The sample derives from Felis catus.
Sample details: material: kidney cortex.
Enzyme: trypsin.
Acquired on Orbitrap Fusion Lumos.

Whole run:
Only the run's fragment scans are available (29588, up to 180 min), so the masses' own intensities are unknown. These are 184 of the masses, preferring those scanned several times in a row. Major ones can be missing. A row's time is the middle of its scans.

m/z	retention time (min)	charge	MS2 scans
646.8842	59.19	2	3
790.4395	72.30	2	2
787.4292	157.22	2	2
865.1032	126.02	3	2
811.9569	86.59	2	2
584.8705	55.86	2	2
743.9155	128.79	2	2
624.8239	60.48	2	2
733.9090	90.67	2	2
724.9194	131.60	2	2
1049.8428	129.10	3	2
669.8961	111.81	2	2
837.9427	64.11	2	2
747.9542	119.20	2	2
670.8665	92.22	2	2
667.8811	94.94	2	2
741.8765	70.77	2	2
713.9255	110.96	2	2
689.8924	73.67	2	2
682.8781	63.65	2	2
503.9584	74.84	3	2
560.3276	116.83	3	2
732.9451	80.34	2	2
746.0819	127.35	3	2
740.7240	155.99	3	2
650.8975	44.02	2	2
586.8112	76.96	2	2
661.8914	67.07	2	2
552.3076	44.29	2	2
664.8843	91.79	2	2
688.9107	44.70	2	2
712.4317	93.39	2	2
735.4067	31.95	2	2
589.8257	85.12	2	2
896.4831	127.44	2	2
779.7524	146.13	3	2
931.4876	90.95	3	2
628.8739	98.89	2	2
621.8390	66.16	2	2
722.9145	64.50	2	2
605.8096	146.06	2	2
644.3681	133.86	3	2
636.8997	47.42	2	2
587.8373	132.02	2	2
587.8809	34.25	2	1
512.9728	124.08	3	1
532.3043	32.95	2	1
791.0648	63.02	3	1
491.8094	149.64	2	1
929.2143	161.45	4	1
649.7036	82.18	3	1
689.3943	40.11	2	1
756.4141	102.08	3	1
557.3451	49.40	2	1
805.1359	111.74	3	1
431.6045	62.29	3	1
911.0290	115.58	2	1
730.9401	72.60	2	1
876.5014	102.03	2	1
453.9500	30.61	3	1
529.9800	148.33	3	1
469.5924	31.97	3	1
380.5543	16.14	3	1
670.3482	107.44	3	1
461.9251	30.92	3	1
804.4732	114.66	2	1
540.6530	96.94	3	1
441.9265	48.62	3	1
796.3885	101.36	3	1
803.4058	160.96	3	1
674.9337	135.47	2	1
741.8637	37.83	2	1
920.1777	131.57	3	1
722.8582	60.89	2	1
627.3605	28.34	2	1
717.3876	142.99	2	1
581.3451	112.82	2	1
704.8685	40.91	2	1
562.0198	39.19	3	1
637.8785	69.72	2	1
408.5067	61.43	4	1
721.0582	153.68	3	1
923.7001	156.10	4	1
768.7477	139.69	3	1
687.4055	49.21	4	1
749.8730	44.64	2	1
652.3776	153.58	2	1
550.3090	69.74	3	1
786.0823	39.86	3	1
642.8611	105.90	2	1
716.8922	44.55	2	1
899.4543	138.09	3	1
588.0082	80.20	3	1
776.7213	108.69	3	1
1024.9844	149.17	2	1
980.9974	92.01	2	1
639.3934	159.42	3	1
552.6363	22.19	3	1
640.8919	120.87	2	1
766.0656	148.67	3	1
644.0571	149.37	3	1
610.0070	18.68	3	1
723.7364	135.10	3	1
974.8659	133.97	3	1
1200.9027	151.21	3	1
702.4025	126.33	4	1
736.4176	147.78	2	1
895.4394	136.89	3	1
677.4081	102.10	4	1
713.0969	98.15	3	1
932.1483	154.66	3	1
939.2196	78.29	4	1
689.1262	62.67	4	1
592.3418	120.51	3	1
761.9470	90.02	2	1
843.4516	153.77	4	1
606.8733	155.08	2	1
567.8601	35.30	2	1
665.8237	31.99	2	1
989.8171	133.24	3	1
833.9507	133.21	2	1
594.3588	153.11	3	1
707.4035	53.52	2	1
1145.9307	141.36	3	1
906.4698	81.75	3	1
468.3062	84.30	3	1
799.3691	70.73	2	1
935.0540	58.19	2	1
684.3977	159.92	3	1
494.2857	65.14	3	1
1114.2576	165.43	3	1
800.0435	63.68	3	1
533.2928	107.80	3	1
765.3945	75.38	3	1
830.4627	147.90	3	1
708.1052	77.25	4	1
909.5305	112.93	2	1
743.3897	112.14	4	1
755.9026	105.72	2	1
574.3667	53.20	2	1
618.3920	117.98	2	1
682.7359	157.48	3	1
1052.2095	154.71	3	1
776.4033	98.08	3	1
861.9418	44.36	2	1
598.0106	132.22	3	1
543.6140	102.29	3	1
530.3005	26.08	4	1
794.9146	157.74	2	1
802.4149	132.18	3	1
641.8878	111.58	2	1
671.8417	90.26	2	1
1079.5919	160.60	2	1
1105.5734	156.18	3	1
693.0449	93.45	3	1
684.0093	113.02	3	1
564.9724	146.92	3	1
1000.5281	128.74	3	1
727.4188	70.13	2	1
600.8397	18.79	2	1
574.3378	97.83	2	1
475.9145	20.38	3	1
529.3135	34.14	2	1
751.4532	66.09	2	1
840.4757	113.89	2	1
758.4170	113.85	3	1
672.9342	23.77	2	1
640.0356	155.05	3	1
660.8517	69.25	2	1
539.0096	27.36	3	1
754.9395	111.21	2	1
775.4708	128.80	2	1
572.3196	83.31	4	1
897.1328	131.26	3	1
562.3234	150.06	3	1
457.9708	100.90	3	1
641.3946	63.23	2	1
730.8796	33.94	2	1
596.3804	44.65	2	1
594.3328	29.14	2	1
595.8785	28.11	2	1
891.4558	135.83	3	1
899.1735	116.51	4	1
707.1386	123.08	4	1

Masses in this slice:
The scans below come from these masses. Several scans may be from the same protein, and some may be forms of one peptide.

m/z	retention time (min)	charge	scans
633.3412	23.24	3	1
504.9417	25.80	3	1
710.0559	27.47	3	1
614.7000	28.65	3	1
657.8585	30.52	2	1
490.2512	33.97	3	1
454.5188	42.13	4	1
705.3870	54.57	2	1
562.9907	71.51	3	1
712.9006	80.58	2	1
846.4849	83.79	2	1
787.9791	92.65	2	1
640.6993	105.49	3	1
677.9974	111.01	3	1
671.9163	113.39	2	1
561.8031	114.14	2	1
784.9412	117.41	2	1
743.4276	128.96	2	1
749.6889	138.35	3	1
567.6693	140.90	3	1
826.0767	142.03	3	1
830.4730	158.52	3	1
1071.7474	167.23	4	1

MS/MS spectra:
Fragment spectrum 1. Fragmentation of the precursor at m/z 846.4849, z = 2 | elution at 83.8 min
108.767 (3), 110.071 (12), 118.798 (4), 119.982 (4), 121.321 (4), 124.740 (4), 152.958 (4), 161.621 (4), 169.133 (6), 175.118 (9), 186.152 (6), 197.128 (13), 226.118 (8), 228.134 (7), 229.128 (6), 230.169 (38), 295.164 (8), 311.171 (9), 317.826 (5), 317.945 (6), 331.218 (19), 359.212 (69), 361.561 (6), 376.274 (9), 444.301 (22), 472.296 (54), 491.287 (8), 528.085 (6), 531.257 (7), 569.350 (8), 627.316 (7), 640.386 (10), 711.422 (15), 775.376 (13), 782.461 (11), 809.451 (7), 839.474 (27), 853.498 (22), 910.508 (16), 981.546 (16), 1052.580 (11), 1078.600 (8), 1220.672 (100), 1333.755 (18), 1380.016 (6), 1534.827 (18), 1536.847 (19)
Peak identities: 175.12 -> y1, 839.47 -> y9, 910.51 -> y10, 981.55 -> y11, 1052.58 -> y12, 1220.67 -> y14, 359.21 -> b1, 472.30 -> b2, 569.35 -> b3, 640.39 -> b4, 711.42 -> b5, 782.46 -> b6, 853.50 -> b7, 1078.60 -> b10, 229.13 -> y2-NH3, 331.22 -> a1, 444.30 -> a2, 226.12 -> internal-PAG, 311.17 -> internal-PAAA, 230.17 -> tag ion
Peptide: [TMT6plex]-ELPAAAAPAGPASLAR
Probability: 99%
Other candidates: none close

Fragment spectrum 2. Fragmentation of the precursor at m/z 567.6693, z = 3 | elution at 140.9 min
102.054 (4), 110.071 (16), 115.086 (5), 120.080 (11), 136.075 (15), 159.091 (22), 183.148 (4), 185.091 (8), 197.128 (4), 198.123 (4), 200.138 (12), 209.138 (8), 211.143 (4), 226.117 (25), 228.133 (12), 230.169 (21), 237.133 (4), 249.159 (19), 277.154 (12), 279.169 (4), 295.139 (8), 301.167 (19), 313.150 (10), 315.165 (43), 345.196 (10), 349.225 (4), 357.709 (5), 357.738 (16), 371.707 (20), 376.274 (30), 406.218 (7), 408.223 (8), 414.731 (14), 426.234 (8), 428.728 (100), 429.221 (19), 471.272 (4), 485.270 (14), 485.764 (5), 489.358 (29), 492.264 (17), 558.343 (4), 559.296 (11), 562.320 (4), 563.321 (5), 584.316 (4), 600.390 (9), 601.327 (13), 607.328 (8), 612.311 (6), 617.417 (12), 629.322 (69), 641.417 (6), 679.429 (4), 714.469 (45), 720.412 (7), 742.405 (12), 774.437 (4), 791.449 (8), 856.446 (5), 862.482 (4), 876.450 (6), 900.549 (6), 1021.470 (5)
Peak identities: 376.27 -> y1, 489.36 -> y2, 617.42 -> y3, 714.47 -> y4, 357.74 -> y4 2+, 900.55 -> y5, 277.15 -> b2, 601.33 -> b5, 600.39 -> y3-NH3, 349.23 -> y4-NH3 2+, 249.16 -> a2, 295.14 -> internal-PQS-H2O, 313.15 -> internal-PQS, 426.23 -> internal-PQSL, 612.31 -> internal-PQSLW, 136.08 -> Imm-Y, 159.09 -> Imm-W, 230.17 -> tag ion
Peptide: LYVPQSLWPQIK[TMT6plex]
Probability: 99%
Other candidates: none close

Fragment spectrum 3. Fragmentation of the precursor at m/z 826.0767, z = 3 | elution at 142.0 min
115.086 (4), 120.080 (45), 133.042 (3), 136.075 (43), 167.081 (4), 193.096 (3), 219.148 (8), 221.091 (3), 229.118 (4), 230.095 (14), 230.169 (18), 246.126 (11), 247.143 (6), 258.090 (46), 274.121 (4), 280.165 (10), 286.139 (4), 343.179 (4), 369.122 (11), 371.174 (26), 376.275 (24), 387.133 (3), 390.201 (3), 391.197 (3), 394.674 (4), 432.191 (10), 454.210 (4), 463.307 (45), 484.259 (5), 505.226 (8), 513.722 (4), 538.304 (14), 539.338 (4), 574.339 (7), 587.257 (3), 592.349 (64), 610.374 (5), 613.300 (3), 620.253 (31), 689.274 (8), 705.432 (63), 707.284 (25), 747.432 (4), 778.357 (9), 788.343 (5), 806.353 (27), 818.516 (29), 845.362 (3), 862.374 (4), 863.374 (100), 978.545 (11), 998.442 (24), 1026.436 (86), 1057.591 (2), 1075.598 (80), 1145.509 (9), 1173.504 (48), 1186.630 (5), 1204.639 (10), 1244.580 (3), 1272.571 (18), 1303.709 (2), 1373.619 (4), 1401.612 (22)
Peak identities: 376.28 -> y1, 463.31 -> y2, 592.35 -> y3, 705.43 -> y4, 818.52 -> y5, 978.55 -> y6, 1075.60 -> y7, 538.30 -> y7 2+, 1204.64 -> y8, 1303.71 -> y9, 390.20 -> b1, 505.23 -> b2, 620.25 -> b3, 707.28 -> b4, 806.35 -> b5, 863.37 -> b6, 1026.44 -> b7, 1173.50 -> b8, 1272.57 -> b9, 1401.61 -> b10, 574.34 -> y3-H2O, 1057.59 -> y7-H2O, 1186.63 -> y8-H2O, 689.27 -> b4-H2O, 788.34 -> b5-H2O, 845.36 -> b6-H2O, 778.36 -> a5, 998.44 -> a7, 1145.51 -> a8, 1244.58 -> a9, 1373.62 -> a10, 193.10 -> internal-GY-CO, 219.15 -> internal-FV-CO, 221.09 -> internal-GY, 229.12 -> internal-VE, 230.10 -> internal-PC[Carbamidomethyl]-CO, 246.13 -> internal-C[Carbamidomethyl]I-CO, 247.14 -> internal-FV, 258.09 -> internal-PC[Carbamidomethyl], 274.12 -> internal-C[Carbamidomethyl]I, 369.12 -> internal-EPC[Carbamidomethyl]-H2O, 371.17 -> internal-PC[Carbamidomethyl]I, 387.13 -> internal-EPC[Carbamidomethyl], 484.26 -> internal-PC[Carbamidomethyl]II, 613.30 -> internal-PC[Carbamidomethyl]IIE, 120.08 -> Imm-F, 133.04 -> Imm-C(cam), 136.08 -> Imm-Y, 230.17 -> tag ion
Peptide: [TMT6plex]-C[Carbamidomethyl]DDSVGYFVEPC[Carbamidomethyl]IIESK[TMT6plex]
Probability: 99%
Other candidates: none close

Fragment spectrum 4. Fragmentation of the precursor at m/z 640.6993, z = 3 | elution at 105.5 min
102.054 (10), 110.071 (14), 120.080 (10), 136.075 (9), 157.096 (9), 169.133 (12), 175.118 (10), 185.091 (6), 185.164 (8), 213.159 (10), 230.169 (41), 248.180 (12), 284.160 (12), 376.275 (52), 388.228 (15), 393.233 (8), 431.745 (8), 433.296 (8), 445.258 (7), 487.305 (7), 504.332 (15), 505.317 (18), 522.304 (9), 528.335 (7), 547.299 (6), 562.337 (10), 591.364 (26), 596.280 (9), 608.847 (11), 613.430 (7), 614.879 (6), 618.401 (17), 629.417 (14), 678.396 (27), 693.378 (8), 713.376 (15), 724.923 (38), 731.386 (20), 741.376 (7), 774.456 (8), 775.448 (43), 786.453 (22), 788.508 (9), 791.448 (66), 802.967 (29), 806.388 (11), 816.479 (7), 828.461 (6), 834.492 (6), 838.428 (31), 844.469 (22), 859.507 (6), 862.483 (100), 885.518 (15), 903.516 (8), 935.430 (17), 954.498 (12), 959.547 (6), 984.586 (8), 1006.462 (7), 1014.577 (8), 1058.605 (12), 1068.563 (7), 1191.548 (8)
Peak identities: 376.28 -> y1, 504.33 -> y2, 591.36 -> y3, 678.40 -> y4, 775.45 -> y5, 388.23 -> y5 2+, 431.75 -> y6 2+, 393.23 -> b1, 791.45 -> b5, 862.48 -> b6, 1058.61 -> b8, 487.31 -> y2-NH3, 844.47 -> b6-H2O, 834.49 -> a6, 157.10 -> internal-SP-CO, 185.09 -> internal-SP, 284.16 -> internal-PVS, 136.08 -> Imm-Y, 230.17 -> tag ion
Peptide: [TMT6plex]-YLLGDAPVSPSSQK[TMT6plex]
Probability: 99%
Other candidates: none close

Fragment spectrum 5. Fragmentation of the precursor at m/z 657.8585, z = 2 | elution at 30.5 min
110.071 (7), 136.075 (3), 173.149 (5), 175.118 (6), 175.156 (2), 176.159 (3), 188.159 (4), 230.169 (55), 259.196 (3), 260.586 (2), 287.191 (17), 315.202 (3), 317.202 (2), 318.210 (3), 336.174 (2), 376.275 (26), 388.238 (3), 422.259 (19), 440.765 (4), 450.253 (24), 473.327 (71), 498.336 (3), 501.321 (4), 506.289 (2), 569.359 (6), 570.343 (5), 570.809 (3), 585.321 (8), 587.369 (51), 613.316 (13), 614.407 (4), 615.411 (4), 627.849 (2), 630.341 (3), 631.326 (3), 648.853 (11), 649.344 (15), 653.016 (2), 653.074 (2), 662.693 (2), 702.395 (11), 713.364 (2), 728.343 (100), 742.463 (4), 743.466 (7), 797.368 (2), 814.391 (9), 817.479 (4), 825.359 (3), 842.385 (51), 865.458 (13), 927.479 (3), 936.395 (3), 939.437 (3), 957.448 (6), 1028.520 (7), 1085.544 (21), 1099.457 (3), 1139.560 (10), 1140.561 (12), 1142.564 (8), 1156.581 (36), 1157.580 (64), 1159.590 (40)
Peak identities: 376.28 -> y1, 473.33 -> y2, 587.37 -> y3, 702.40 -> y4, 865.46 -> y5, 1028.52 -> y6, 287.19 -> b1, 450.25 -> b2, 613.32 -> b3, 728.34 -> b4, 842.39 -> b5, 939.44 -> b6, 569.36 -> y3-H2O, 570.34 -> y3-NH3, 825.36 -> b5-NH3, 259.20 -> a1, 422.26 -> a2, 585.32 -> a3, 814.39 -> a5, 648.85 -> parent-H2O 2+, 649.34 -> parent-NH3 2+, 136.08 -> Imm-Y, 230.17 -> tag ion
Peptide: [TMT6plex]-GYYDNPK[TMT6plex]
Probability: 99%
Other candidates: none close

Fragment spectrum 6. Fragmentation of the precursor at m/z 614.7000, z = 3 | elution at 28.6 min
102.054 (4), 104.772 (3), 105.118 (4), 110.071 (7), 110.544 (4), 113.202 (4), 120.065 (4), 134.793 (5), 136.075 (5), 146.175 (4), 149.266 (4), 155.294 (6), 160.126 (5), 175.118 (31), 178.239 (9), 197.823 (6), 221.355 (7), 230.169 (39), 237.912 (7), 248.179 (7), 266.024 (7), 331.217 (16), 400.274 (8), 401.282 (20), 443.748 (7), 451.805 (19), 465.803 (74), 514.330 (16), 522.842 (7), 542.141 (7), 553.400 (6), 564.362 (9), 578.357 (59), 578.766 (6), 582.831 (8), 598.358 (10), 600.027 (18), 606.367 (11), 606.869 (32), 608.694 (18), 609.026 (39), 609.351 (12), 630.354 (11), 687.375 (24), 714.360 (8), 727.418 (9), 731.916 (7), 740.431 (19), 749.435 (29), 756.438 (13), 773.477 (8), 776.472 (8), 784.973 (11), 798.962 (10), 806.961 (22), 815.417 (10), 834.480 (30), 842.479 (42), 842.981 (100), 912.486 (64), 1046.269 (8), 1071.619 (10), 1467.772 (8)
Peak identities: 175.12 -> y1, 630.35 -> y6, 687.38 -> y7, 912.49 -> y9, 756.44 -> y12 2+, 331.22 -> b1, 401.28 -> b3 2+, 465.80 -> b4 2+, 514.33 -> b5 2+, 578.36 -> b6 2+, 606.87 -> b7 2+, 749.44 -> b10 2+, 798.96 -> b11 2+, 834.48 -> b12 2+, 598.36 -> b7-NH3 2+, 740.43 -> b10-H2O 2+, 608.69 -> parent-H2O 3+, 609.03 -> parent-NH3 3+, 102.05 -> Imm-E, 230.17 -> tag ion
Peptide: [TMT6plex]-TLK[TMT6plex]EPQGPSTVAR
Probability: 99%
Other candidates: none close

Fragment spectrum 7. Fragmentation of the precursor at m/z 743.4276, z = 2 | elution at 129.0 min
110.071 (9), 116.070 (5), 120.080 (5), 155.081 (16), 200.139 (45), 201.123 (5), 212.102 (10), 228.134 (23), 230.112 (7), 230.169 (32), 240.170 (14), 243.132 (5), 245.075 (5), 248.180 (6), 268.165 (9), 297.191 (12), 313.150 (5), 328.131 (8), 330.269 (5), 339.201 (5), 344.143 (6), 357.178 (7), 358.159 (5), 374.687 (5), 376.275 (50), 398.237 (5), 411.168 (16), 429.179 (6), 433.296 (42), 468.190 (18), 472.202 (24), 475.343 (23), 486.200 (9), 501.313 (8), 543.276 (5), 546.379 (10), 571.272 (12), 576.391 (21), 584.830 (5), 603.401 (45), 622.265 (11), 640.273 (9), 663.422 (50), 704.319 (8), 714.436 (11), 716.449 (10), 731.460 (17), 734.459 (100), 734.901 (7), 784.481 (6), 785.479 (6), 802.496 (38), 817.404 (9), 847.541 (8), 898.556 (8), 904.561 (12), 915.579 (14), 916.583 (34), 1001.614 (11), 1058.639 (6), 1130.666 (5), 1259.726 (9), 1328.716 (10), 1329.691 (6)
Peak identities: 376.28 -> y1, 433.30 -> y2, 546.38 -> y3, 603.40 -> y4, 731.46 -> y5, 802.50 -> y6, 915.58 -> y7, 228.13 -> b2, 357.18 -> b3, 472.20 -> b4, 571.27 -> b5, 714.44 -> y5-NH3, 898.56 -> y7-NH3, 200.14 -> a2, 543.28 -> a5, 344.14 -> internal-EDV, 358.16 -> internal-IED, 230.17 -> tag ion
Peptide: NIEDVIAQGIGK[TMT6plex]
Probability: 99%
Other candidates: none close

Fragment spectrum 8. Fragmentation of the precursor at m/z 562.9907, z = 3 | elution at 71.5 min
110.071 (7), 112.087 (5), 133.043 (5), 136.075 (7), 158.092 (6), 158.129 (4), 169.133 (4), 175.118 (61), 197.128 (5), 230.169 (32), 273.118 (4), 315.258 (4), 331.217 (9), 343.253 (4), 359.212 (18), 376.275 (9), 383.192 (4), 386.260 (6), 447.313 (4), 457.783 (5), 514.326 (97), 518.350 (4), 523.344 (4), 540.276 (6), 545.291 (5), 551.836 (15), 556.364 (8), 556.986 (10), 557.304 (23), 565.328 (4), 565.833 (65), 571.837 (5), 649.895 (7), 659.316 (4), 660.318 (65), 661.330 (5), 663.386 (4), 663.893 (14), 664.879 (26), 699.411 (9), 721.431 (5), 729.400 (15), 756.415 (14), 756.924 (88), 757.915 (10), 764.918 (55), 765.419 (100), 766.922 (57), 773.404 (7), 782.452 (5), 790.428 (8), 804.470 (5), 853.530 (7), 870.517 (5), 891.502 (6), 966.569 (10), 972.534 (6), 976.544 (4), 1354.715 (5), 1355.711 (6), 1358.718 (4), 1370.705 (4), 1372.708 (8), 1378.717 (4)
Peak identities: 175.12 -> y1, 557.30 -> y5, 457.78 -> y6 2+, 514.33 -> y7 2+, 571.84 -> y8 2+, 664.88 -> y9 2+, 359.21 -> b1, 545.29 -> b2, 660.32 -> b3, 773.40 -> b4, 565.83 -> b5 2+, 663.89 -> b7 2+, 699.41 -> b8 2+, 756.92 -> b9 2+, 158.09 -> y1-NH3, 273.12 -> y2-NH3, 540.28 -> y5-NH3, 331.22 -> a1, 556.99 -> parent-H2O 3+, 169.13 -> internal-PV-CO, 197.13 -> internal-PV, 383.19 -> internal-PVAD, 112.09 -> Imm-R-NH3, 230.17 -> tag ion
Peptide: [TMT6plex]-EWDLK[TMT6plex]PVADR
Probability: 99%
Other candidates: none close

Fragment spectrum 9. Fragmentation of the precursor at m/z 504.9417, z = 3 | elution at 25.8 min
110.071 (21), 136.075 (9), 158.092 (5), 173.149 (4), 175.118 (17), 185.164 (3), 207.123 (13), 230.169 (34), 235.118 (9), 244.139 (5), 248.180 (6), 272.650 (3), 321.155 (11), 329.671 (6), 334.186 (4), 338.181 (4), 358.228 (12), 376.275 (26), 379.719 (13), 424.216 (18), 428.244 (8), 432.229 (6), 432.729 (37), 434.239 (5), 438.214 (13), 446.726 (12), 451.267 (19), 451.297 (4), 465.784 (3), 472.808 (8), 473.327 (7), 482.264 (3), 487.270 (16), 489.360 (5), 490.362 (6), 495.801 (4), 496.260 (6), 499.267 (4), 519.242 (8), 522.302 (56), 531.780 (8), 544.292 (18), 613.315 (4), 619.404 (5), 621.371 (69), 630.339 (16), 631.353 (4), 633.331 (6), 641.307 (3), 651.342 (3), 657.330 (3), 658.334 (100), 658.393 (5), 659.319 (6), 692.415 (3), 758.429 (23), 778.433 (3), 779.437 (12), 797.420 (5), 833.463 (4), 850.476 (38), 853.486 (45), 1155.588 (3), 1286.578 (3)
Peak identities: 175.12 -> y1, 338.18 -> y2, 451.27 -> y3, 522.30 -> y4, 621.37 -> y5, 758.43 -> y6, 379.72 -> y6 2+, 428.24 -> y7 2+, 1155.59 -> y10, 358.23 -> b1, 487.27 -> b2, 544.29 -> b3, 658.33 -> b4, 446.73 -> b6 2+, 496.26 -> b7 2+, 531.78 -> b8 2+, 158.09 -> y1-NH3, 321.16 -> y2-NH3, 434.24 -> y3-NH3, 641.31 -> b4-NH3, 438.21 -> b6-NH3 2+, 630.34 -> a4, 499.27 -> parent-NH3 3+, 207.12 -> internal-PH-CO, 235.12 -> internal-PH, 334.19 -> internal-PHV, 110.07 -> Imm-H, 136.08 -> Imm-Y, 230.17 -> tag ion
Peptide: [TMT6plex]-QEGNPHVALYR
Probability: 99%
Other candidates: none close

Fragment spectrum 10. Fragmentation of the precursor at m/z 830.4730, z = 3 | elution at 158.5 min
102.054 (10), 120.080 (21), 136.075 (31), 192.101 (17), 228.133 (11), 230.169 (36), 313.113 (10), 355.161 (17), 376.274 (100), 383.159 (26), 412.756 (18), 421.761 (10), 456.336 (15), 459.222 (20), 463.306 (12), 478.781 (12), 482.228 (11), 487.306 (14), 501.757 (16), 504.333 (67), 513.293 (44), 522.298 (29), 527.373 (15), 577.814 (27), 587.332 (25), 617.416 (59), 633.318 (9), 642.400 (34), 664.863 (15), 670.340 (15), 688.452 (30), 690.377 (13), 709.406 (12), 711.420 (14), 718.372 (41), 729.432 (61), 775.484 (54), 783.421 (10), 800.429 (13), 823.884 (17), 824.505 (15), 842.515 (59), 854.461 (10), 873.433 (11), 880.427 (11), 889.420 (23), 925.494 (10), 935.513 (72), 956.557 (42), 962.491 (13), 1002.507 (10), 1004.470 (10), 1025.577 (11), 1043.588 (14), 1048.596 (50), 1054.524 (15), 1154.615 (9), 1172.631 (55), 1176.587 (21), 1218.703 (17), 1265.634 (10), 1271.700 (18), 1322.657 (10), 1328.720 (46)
Peak identities: 376.27 -> y1, 504.33 -> y2, 617.42 -> y3, 688.45 -> y4, 775.48 -> y5, 935.51 -> y6, 1048.60 -> y7, 1218.70 -> y9, 456.34 -> b2, 527.37 -> b3, 642.40 -> b4, 729.43 -> b5, 842.52 -> b6, 956.56 -> b7, 1043.59 -> b8, 1172.63 -> b9, 1271.70 -> b10, 1328.72 -> b11, 487.31 -> y2-NH3, 711.42 -> b5-H2O, 824.51 -> b6-H2O, 1025.58 -> b8-H2O, 1154.62 -> b9-H2O, 228.13 -> internal-IN, 102.05 -> Imm-E, 230.17 -> tag ion
Peptide: [TMT6plex]-ILADSINSEVGILC[Carbamidomethyl]SALQK[TMT6plex]
Probability: 99%
Other candidates: none close
Another precursor seems to contribute: [TMT6plex]-ADFPDNIVIASIMC[Carbamidomethyl]SYSK[TMT6plex] (3+), giving 463.31 -> y2, 873.43 -> y5, 889.42 -> b6, 1002.51 -> b7, 1004.47 -> y6

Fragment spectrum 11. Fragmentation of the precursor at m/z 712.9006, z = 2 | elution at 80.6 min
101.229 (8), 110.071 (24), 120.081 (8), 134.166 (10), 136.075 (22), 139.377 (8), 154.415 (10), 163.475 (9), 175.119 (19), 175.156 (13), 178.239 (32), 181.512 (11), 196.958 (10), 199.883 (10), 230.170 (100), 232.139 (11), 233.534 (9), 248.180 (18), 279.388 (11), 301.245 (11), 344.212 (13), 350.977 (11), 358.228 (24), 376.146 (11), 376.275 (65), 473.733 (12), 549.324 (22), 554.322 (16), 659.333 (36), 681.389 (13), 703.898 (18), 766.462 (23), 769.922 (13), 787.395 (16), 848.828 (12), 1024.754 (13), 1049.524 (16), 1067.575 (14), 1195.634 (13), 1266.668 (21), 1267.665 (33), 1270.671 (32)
Peak identities: 376.28 -> y1, 766.46 -> y4, 1067.58 -> y6, 358.23 -> b1, 659.33 -> b3, 787.40 -> b4, 1049.52 -> b6, 703.90 -> parent-H2O 2+, 136.08 -> Imm-Y, 230.17 -> tag ion
Peptide: [TMT6plex]-QWDQYVK[TMT6plex]
Probability: 80%
Other candidates: none close

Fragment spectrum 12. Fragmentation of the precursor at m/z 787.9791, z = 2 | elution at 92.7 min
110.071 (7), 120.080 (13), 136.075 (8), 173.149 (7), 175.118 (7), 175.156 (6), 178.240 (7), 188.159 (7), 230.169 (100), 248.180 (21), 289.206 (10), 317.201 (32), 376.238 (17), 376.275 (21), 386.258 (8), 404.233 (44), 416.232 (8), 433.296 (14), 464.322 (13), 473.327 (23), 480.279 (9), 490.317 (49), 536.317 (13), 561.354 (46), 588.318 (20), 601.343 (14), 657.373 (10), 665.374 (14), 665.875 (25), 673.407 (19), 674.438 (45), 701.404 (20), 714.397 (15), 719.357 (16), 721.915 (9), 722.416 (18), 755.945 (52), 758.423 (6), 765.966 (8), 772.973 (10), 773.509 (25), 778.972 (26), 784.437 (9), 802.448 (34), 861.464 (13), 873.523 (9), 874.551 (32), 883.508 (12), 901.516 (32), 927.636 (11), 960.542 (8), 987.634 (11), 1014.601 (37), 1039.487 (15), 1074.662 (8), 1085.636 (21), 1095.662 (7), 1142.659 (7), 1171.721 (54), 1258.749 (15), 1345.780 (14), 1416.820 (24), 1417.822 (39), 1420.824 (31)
Peak identities: 376.28 -> y1, 433.30 -> y2, 490.32 -> y3, 561.35 -> y4, 674.44 -> y5, 773.51 -> y6, 874.55 -> y7, 987.63 -> y8, 1074.66 -> y9, 1171.72 -> y10, 1258.75 -> y11, 317.20 -> b1, 404.23 -> b2, 588.32 -> b4, 701.40 -> b5, 802.45 -> b6, 901.52 -> b7, 1014.60 -> b8, 1085.64 -> b9, 1142.66 -> b10, 784.44 -> b6-H2O, 883.51 -> b7-H2O, 289.21 -> a1, 376.24 -> a2, 673.41 -> a5, 873.52 -> a7, 778.97 -> parent-H2O 2+, 230.17 -> tag ion
Peptide: [TMT6plex]-SSPSLTVLAGGK[TMT6plex]
Probability: 99%
Other candidates: none close

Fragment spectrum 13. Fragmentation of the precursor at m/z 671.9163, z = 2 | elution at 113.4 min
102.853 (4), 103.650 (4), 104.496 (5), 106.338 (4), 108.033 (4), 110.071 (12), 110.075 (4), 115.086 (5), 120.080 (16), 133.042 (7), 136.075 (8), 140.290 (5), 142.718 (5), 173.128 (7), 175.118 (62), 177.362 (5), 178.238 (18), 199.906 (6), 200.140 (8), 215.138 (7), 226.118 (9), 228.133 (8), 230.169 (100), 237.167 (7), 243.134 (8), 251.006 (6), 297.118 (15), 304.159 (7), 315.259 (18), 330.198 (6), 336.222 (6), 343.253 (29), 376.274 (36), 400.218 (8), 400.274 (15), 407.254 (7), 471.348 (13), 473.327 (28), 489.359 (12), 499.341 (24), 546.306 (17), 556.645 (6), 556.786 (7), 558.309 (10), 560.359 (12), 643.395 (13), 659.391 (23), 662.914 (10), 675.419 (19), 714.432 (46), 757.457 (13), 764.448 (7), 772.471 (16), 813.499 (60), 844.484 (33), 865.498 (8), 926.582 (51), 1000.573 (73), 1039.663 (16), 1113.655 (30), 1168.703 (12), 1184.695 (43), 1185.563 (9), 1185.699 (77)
Peak identities: 175.12 -> y1, 304.16 -> y2, 757.46 -> y7, 844.48 -> y8, 1000.57 -> y10, 343.25 -> b1, 400.27 -> b2, 499.34 -> b3, 643.40 -> b5, 714.43 -> b6, 813.50 -> b7, 926.58 -> b8, 1039.66 -> b9, 1168.70 -> b10, 400.22 -> y3-NH3, 315.26 -> a1, 471.35 -> a3, 662.91 -> parent-H2O 2+, 215.14 -> internal-LE-CO, 228.13 -> internal-GAV, 243.13 -> internal-LE, 230.17 -> tag ion
Peptide: [TMT6plex]-LGVSGAVLLER
Probability: 99%
Other candidates: none close

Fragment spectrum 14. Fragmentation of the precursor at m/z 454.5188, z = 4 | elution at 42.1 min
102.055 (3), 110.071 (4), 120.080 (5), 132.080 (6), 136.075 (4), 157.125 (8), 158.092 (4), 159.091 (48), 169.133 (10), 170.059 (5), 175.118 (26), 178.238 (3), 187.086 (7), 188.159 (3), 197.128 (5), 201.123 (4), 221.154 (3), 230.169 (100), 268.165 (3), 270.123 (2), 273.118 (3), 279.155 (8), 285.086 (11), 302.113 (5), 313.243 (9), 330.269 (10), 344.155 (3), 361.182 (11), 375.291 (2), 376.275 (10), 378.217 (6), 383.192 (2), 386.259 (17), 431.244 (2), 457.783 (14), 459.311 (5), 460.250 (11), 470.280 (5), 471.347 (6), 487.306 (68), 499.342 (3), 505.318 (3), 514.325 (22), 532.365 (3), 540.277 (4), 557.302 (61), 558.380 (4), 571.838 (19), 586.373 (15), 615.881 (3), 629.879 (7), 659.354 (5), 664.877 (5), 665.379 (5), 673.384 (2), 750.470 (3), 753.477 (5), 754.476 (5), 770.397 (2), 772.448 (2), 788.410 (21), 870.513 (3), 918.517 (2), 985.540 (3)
Against scan 8, this peptide measures about 128.10 Da heavier. The peaks in common include that scan's y1, y5, y6 2+, y7 2+, y8 2+ and y9 2+. Moved by the same mass, divided by the ion's charge: scan 8's b1 to 487.31 (b2 here), b2 to 673.38 (b3 here), b3 to 788.41 (b4 here), b5 2+ to 629.88 (b6 2+ here).
Peak identities: 175.12 -> y1, 361.18 -> y3, 460.25 -> y4, 557.30 -> y5, 279.16 -> y5 2+, 457.78 -> y6 2+, 514.33 -> y7 2+, 571.84 -> y8 2+, 664.88 -> y9 2+, 487.31 -> b2, 673.38 -> b3, 788.41 -> b4, 629.88 -> b6 2+, 158.09 -> y1-NH3, 273.12 -> y2-NH3, 344.16 -> y3-NH3, 540.28 -> y5-NH3, 505.32 -> y7-H2O 2+, 470.28 -> b2-NH3, 770.40 -> b4-H2O, 330.27 -> a1, 459.31 -> a2, 169.13 -> internal-PV-CO, 197.13 -> internal-PV, 268.17 -> internal-PVA, 302.11 -> internal-WD, 383.19 -> internal-PVAD, 471.35 -> internal-LK[TMT6plex], 586.37 -> internal-DLK[TMT6plex], 772.45 -> internal-WDLK[TMT6plex], 102.06 -> Imm-E, 159.09 -> Imm-W, 230.17 -> tag ion, 665.38 -> y9 2+ isotope
Peptide: K[TMT6plex]EWDLK[TMT6plex]PVADR
Probability: 98%
Other candidates: none close

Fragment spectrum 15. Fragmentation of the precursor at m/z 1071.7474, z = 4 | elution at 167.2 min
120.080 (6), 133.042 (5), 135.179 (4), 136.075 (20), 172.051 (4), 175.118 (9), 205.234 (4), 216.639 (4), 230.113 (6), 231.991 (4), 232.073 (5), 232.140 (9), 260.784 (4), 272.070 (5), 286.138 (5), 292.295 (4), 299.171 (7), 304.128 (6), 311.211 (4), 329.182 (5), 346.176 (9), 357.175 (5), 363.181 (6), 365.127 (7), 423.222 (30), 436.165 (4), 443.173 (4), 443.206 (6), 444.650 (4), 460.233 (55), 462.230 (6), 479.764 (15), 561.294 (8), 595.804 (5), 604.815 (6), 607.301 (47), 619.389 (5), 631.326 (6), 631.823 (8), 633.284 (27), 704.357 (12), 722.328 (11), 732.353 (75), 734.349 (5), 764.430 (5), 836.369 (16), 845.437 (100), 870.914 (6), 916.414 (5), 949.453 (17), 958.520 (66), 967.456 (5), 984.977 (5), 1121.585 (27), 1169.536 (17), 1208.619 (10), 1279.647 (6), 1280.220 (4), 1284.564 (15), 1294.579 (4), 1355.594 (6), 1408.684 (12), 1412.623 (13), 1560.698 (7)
Peak identities: 175.12 -> y1, 232.14 -> y2, 363.18 -> y3, 460.23 -> y4, 607.30 -> y5, 722.33 -> y6, 836.37 -> y7, 949.45 -> y8, 1169.54 -> y10, 1284.56 -> y11, 1355.59 -> y12, 1412.62 -> y13, 633.28 -> b4, 732.35 -> b5, 845.44 -> b6, 958.52 -> b7, 1121.59 -> b8, 1208.62 -> b9, 1279.65 -> b10, 1408.68 -> b11, 443.21 -> y4-NH3, 704.36 -> a5, 230.11 -> internal-TQ, 232.07 -> internal-C[Carbamidomethyl]A, 286.14 -> internal-LDG, 299.17 -> internal-QVA, 329.18 -> internal-TQV, 357.18 -> internal-ALDG, 365.13 -> internal-C[Carbamidomethyl]FG, 436.17 -> internal-QC[Carbamidomethyl]F, 120.08 -> Imm-F, 133.04 -> Imm-C(cam), 136.08 -> Imm-Y
Peptide: [TMT6plex]-DC[Carbamidomethyl]AGVILYSAEC[Carbamidomethyl]ATQVALDGIQC[Carbamidomethyl]FGAN[Deamidated]GYINDFPMGR
Probability: 99%
Other candidates: none close

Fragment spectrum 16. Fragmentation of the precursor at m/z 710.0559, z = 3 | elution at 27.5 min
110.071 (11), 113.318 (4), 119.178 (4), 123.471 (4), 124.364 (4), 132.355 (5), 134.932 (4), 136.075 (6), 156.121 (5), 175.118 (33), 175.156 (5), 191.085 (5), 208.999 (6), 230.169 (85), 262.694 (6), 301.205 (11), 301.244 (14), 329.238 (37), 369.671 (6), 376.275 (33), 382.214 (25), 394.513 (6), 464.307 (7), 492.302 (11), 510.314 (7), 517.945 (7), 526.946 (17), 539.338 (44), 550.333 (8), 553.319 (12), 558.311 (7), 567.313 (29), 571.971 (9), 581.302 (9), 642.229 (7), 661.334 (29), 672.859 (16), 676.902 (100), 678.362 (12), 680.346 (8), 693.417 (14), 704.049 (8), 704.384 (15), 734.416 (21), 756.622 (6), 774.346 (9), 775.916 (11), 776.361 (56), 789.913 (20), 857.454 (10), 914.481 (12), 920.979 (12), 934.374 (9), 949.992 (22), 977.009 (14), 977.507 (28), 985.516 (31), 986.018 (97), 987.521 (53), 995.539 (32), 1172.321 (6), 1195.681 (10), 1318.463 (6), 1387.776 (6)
Peak identities: 175.12 -> y1, 550.33 -> y4, 995.54 -> y9, 676.90 -> y10 2+, 734.42 -> y11 2+, 914.48 -> y15 2+, 301.21 -> b1, 661.33 -> b5, 776.36 -> b6, 567.31 -> b7 2+, 672.86 -> b10 2+, 789.91 -> b12 2+, 920.98 -> b14 2+, 558.31 -> b7-H2O 2+, 704.05 -> parent-H2O 3+, 704.38 -> parent-NH3 3+, 110.07 -> Imm-H, 136.08 -> Imm-Y, 230.17 -> tag ion
Peptide: [TMT6plex]-ASGTN[Deamidated]DK[TMT6plex]PGGPHYVLR
Probability: 98%
Other candidates: none close

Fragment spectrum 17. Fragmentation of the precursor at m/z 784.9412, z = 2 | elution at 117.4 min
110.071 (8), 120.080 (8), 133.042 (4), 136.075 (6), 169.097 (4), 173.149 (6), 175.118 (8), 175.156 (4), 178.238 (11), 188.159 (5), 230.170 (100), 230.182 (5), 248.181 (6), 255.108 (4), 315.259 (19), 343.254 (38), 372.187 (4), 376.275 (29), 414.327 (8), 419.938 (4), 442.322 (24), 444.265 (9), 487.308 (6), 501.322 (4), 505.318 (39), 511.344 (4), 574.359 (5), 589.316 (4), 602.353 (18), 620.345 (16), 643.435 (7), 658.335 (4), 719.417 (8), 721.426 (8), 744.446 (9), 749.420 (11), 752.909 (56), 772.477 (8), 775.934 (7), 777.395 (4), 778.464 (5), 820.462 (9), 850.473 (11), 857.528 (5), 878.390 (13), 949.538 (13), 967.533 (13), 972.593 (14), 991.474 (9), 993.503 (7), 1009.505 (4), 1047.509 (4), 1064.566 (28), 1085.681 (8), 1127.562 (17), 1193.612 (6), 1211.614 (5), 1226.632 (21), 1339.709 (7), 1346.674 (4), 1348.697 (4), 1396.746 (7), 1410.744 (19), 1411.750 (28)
Peak identities: 376.28 -> y1, 505.32 -> y2, 620.35 -> y3, 719.42 -> y4, 820.46 -> y5, 967.53 -> y6, 1127.56 -> y7, 1226.63 -> y8, 343.25 -> b1, 442.32 -> b2, 602.35 -> b3, 749.42 -> b4, 850.47 -> b5, 949.54 -> b6, 1064.57 -> b7, 1193.61 -> b8, 487.31 -> y2-H2O, 315.26 -> a1, 414.33 -> a2, 574.36 -> a3, 721.43 -> a4, 775.93 -> parent-H2O 2+, 120.08 -> Imm-F, 133.04 -> Imm-C(cam), 230.17 -> tag ion
Peptide: [TMT6plex]-LVC[Carbamidomethyl]FTVDEK[TMT6plex]
Probability: 99%
Other candidates: none close

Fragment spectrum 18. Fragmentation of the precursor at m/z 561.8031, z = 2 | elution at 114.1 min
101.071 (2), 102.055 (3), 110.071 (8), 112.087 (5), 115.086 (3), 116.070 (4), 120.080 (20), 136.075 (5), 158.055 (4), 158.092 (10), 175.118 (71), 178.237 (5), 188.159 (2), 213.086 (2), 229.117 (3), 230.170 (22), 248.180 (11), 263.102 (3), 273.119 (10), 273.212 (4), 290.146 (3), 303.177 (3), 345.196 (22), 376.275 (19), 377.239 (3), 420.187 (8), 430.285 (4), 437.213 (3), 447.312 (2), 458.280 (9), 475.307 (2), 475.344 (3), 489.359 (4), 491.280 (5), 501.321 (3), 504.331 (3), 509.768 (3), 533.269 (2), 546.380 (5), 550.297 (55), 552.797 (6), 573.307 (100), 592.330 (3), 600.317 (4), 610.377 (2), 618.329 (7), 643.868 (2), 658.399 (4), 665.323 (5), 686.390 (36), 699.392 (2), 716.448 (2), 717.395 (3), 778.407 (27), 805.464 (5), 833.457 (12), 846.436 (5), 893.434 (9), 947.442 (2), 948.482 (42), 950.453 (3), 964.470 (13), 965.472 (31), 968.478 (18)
Peak identities: 175.12 -> y1, 290.15 -> y2, 437.21 -> y3, 550.30 -> y4, 665.32 -> y5, 778.41 -> y6, 345.20 -> b1, 458.28 -> b2, 573.31 -> b3, 686.39 -> b4, 833.46 -> b5, 948.48 -> b6, 158.09 -> y1-NH3, 273.12 -> y2-NH3, 420.19 -> y3-NH3, 533.27 -> y4-NH3, 430.29 -> a2, 658.40 -> a4, 805.46 -> a5, 552.80 -> parent-H2O 2+, 229.12 -> internal-LD, 263.10 -> internal-FD, 112.09 -> Imm-R-NH3, 120.08 -> Imm-F, 230.17 -> tag ion
Peptide: [TMT6plex]-DLDIFDR
Probability: 99%
Other candidates: none close
Another precursor seems to contribute: [TMT6plex]-DVSSVELLMNNHQGIK[TMT6plex] (4+), giving 376.28 -> y1, 489.36 -> y2, 546.38 -> y3, 618.33 -> b4, 717.40 -> b5, 846.44 -> b6

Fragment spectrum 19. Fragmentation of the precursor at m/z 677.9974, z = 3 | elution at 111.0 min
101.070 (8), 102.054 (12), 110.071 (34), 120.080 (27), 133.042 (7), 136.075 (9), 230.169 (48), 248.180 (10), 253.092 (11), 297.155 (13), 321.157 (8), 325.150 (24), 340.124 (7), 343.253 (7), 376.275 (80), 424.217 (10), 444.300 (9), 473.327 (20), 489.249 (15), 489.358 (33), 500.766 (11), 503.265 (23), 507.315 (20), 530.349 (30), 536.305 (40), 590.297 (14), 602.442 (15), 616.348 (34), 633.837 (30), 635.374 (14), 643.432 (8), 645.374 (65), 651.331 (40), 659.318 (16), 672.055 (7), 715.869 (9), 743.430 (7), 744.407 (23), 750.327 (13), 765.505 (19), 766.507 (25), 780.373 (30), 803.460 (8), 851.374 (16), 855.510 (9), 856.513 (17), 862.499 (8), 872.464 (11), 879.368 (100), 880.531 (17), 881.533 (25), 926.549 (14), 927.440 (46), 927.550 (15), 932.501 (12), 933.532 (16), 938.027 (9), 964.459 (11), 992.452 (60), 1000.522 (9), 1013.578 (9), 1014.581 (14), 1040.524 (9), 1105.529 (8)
Peak identities: 376.28 -> y1, 536.31 -> y2, 651.33 -> y3, 780.37 -> y4, 927.44 -> y5, 1040.52 -> y6, 489.25 -> b3, 590.30 -> b4, 750.33 -> b5, 879.37 -> b6, 992.45 -> b7, 1105.53 -> b8, 851.37 -> a6, 964.46 -> a7, 102.05 -> Imm-E, 120.08 -> Imm-F, 133.04 -> Imm-C(cam), 230.17 -> tag ion
Peptide: [TMT6plex]-GSN[Deamidated]TC[Carbamidomethyl]ELIFEDC[Carbamidomethyl]K[TMT6plex]
Probability: 95%
Other candidates: none close

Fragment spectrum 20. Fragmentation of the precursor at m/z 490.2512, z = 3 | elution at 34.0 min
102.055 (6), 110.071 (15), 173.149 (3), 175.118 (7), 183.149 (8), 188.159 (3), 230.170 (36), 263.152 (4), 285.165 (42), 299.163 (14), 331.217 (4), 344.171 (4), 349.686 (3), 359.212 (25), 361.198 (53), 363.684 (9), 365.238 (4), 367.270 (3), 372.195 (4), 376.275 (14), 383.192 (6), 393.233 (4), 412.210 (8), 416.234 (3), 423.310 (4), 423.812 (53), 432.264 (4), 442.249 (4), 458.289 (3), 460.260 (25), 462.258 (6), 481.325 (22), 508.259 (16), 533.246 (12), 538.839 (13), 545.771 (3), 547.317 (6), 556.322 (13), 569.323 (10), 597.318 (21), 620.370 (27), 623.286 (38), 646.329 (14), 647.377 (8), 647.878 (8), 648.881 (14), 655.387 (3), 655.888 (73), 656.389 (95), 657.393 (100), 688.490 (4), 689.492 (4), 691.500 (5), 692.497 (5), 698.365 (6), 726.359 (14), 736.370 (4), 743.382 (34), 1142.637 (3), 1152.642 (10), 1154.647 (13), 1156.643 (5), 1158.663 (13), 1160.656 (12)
Peak identities: 175.12 -> y1, 361.20 -> y2, 533.25 -> y4, 646.33 -> y5, 743.38 -> y6, 372.20 -> y6 2+, 359.21 -> b1, 460.26 -> b2, 597.32 -> b3, 299.16 -> b3 2+, 726.36 -> b4, 363.68 -> b4 2+, 412.21 -> b5 2+, 344.17 -> y2-NH3, 442.25 -> b2-H2O, 545.77 -> b8-H2O 2+, 331.22 -> a1, 432.26 -> a2, 569.32 -> a3, 698.37 -> a4, 383.19 -> internal-PLGD, 102.06 -> Imm-E, 110.07 -> Imm-H, 230.17 -> tag ion
Peptide: [TMT6plex]-ETHEPLGDWR
Probability: 99%
Other candidates: none close

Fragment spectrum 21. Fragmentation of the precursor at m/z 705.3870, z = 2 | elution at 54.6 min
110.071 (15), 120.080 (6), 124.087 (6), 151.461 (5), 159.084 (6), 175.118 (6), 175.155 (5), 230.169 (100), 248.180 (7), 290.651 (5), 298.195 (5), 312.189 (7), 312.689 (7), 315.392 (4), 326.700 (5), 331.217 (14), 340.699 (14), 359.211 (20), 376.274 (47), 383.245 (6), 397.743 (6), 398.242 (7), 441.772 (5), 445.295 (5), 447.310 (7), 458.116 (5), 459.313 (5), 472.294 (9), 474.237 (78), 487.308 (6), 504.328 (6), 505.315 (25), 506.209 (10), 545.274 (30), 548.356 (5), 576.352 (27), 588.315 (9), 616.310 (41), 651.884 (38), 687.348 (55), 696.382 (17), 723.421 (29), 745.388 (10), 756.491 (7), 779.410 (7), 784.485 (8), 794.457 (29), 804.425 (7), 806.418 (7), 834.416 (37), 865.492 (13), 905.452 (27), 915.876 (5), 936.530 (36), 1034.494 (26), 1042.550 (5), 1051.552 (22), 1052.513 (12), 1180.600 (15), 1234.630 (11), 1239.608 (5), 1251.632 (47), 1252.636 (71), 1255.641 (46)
Peak identities: 376.27 -> y1, 505.32 -> y2, 576.35 -> y3, 723.42 -> y4, 794.46 -> y5, 865.49 -> y6, 936.53 -> y7, 1051.55 -> y8, 359.21 -> b1, 474.24 -> b2, 545.27 -> b3, 616.31 -> b4, 687.35 -> b5, 834.42 -> b6, 905.45 -> b7, 1034.49 -> b8, 487.31 -> y2-H2O, 331.22 -> a1, 588.32 -> a4, 806.42 -> a6, 696.38 -> parent-H2O 2+, 120.08 -> Imm-F, 230.17 -> tag ion
Peptide: [TMT6plex]-EDAAAFAEK[TMT6plex]
Probability: 99%
Other candidates: none close

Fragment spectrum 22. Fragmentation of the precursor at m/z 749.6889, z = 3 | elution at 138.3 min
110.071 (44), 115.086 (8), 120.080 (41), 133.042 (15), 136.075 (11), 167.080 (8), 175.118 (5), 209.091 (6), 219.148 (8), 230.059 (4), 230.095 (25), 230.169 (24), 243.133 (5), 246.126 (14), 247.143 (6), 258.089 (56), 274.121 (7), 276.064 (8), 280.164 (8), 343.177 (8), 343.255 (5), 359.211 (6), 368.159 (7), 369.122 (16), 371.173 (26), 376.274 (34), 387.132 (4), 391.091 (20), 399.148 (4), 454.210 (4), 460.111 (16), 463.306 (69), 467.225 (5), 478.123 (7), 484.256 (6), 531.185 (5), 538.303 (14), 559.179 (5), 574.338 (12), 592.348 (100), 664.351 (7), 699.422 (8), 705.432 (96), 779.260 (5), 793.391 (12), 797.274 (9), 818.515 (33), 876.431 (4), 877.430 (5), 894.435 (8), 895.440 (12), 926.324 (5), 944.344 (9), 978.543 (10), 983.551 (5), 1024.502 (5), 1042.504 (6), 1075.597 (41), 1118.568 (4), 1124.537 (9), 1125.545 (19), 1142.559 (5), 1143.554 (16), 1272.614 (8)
Compared with scan 3, the neutral mass is about 229.16 Da lighter. Shared peaks include scan 3's y1, y2, y3, y4, y5, y6, y7 and y7 2+. Shifted by that mass: scan 3's b2 to 276.06, b3 to 391.09, b4 to 478.12, b7 to 797.27, b8 to 944.34.
Peak identities: 376.27 -> y1, 463.31 -> y2, 592.35 -> y3, 705.43 -> y4, 818.52 -> y5, 978.54 -> y6, 1075.60 -> y7, 538.30 -> y7 2+, 276.06 -> b2, 391.09 -> b3, 478.12 -> b4, 797.27 -> b7, 944.34 -> b8, 574.34 -> y3-H2O, 460.11 -> b4-H2O, 559.18 -> b5-H2O, 779.26 -> b7-H2O, 926.32 -> b8-H2O, 133.04 -> a1, 219.15 -> internal-FV-CO, 230.10 -> internal-PC[Carbamidomethyl]-CO, 243.13 -> internal-IE, 246.13 -> internal-C[Carbamidomethyl]I-CO, 247.14 -> internal-FV, 258.09 -> internal-PC[Carbamidomethyl], 274.12 -> internal-C[Carbamidomethyl]I, 368.16 -> internal-GYF, 369.12 -> internal-EPC[Carbamidomethyl]-H2O, 371.17 -> internal-PC[Carbamidomethyl]I, 387.13 -> internal-EPC[Carbamidomethyl], 467.23 -> internal-VGYF, 484.26 -> internal-PC[Carbamidomethyl]II, 120.08 -> Imm-F, 136.08 -> Imm-Y, 230.17 -> tag ion
Peptide: C[Carbamidomethyl]DDSVGYFVEPC[Carbamidomethyl]IIESK[TMT6plex]
Probability: 99%
Other candidates: none close

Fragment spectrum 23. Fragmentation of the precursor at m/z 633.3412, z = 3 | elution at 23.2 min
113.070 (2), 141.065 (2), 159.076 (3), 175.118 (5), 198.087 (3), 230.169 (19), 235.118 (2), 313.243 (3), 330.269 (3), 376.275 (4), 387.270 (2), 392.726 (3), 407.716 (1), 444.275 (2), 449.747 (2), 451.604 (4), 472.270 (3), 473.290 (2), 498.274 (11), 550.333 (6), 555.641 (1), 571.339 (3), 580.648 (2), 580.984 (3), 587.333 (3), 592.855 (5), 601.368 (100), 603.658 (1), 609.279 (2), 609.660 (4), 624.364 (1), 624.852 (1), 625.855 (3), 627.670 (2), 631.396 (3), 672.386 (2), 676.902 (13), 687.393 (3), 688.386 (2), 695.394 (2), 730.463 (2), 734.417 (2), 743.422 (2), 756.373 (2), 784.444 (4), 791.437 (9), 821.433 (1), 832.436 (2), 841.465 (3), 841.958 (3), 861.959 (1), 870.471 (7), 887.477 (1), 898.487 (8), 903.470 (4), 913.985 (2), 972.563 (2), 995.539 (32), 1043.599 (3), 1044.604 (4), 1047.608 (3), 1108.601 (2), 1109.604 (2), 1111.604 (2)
Compared with scan 16, this peptide measures about 230.14 Da lighter. The peaks in common include that scan's y1, y4, y9, y10 2+ and y11 2+.
Peak identities: 175.12 -> y1, 387.27 -> y3, 550.33 -> y4, 687.39 -> y5, 784.44 -> y6, 392.73 -> y6 2+, 841.47 -> y7, 898.49 -> y8, 449.75 -> y8 2+, 995.54 -> y9, 498.27 -> y9 2+, 676.90 -> y10 2+, 734.42 -> y11 2+, 791.44 -> y12 2+, 841.96 -> y13 2+, 870.47 -> y14 2+, 580.65 -> y14 3+, 913.99 -> y15 2+, 609.66 -> y15 3+, 159.08 -> b2, 903.47 -> b7, 756.37 -> b13 2+, 861.96 -> y14-NH3 2+, 141.07 -> b2-H2O, 198.09 -> b3-H2O, 627.67 -> parent-NH3 3+, 587.33 -> internal-NDK[TMT6plex], 609.28 -> internal-PGGPHY, 230.17 -> tag ion, 580.98 -> y14 3+ isotope
Peptide: ASGTNDK[TMT6plex]PGGPHYVLR
Probability: 99%
Other candidates: none close

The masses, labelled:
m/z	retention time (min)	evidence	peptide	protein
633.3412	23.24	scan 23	ASGTNDK[TMT6plex]PGGPHYVLR	ALDH4A1
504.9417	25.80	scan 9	[TMT6plex]-QEGNPHVALYR	HYOU1
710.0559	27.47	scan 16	[TMT6plex]-ASGTN[Deamidated]DK[TMT6plex]PGGPHYVLR	ALDH4A1
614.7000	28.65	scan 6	[TMT6plex]-TLK[TMT6plex]EPQGPSTVAR	SARDH
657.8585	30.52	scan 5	[TMT6plex]-GYYDNPK[TMT6plex]	MLEC
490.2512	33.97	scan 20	[TMT6plex]-ETHEPLGDWR	ALDH4A1
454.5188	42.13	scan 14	K[TMT6plex]EWDLK[TMT6plex]PVADR	ALDH4A1
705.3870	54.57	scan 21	[TMT6plex]-EDAAAFAEK[TMT6plex]	NDUFS4
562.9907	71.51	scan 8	[TMT6plex]-EWDLK[TMT6plex]PVADR	ALDH4A1
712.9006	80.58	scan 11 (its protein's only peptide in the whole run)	[TMT6plex]-QWDQYVK[TMT6plex] (uncertain)	PCTP, if the peptide is right (rests on one peptide)
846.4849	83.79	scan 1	[TMT6plex]-ELPAAAAPAGPASLAR	PGLS
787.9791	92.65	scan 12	[TMT6plex]-SSPSLTVLAGGK[TMT6plex]	ALDH4A1
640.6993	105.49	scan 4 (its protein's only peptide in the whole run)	[TMT6plex]-YLLGDAPVSPSSQK[TMT6plex]	TERF2IP (rests on one peptide)
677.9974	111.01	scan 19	[TMT6plex]-GSN[Deamidated]TC[Carbamidomethyl]ELIFEDC[Carbamidomethyl]K[TMT6plex]	IVD
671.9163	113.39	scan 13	[TMT6plex]-LGVSGAVLLER	SARDH
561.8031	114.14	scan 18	[TMT6plex]-DLDIFDR	MLEC
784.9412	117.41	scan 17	[TMT6plex]-LVC[Carbamidomethyl]FTVDEK[TMT6plex]	SARDH
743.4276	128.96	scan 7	NIEDVIAQGIGK[TMT6plex]	RPLP2
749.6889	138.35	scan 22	C[Carbamidomethyl]DDSVGYFVEPC[Carbamidomethyl]IIESK[TMT6plex]	ALDH4A1
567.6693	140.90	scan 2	LYVPQSLWPQIK[TMT6plex]	ALDH4A1
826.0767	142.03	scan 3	[TMT6plex]-C[Carbamidomethyl]DDSVGYFVEPC[Carbamidomethyl]IIESK[TMT6plex]	ALDH4A1
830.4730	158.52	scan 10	[TMT6plex]-ILADSINSEVGILC[Carbamidomethyl]SALQK[TMT6plex]	PAH
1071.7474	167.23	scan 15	[TMT6plex]-DC[Carbamidomethyl]AGVILYSAEC[Carbamidomethyl]ATQVALDGIQC[Carbamidomethyl]FGAN[Deamidated]GYINDFPMGR	IVD

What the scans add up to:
- Scans 2, 3, 8, 12, 14, 16, 20, 22 and 23: 7 peptides of Multifunctional fusion protein (ALDH4A1, A0ABI7YPM2). These scans cover residues 114-124, 354-365, 409-437, 525-540 and 549-558 of its 607 residues.
- Scans 5 and 18: 2 peptides of Malectin domain-containing protein (MLEC, A0ABI7YKU8). These scans cover residues 150-156 and 196-202 of its 290 residues.
- Scans 6, 13 and 17: 3 peptides of Sarcosine dehydrogenase (SARDH, A0ABI7VTS0). These scans cover residues 115-127, 158-168 and 895-903 of its 988 residues.
- Scans 15 and 19: 2 peptides of Isovaleryl-CoA dehydrogenase, mitochondrial (IVD, A0ABI7Y7Z3). These scans cover residues 253-265 and 362-398 of its 429 residues.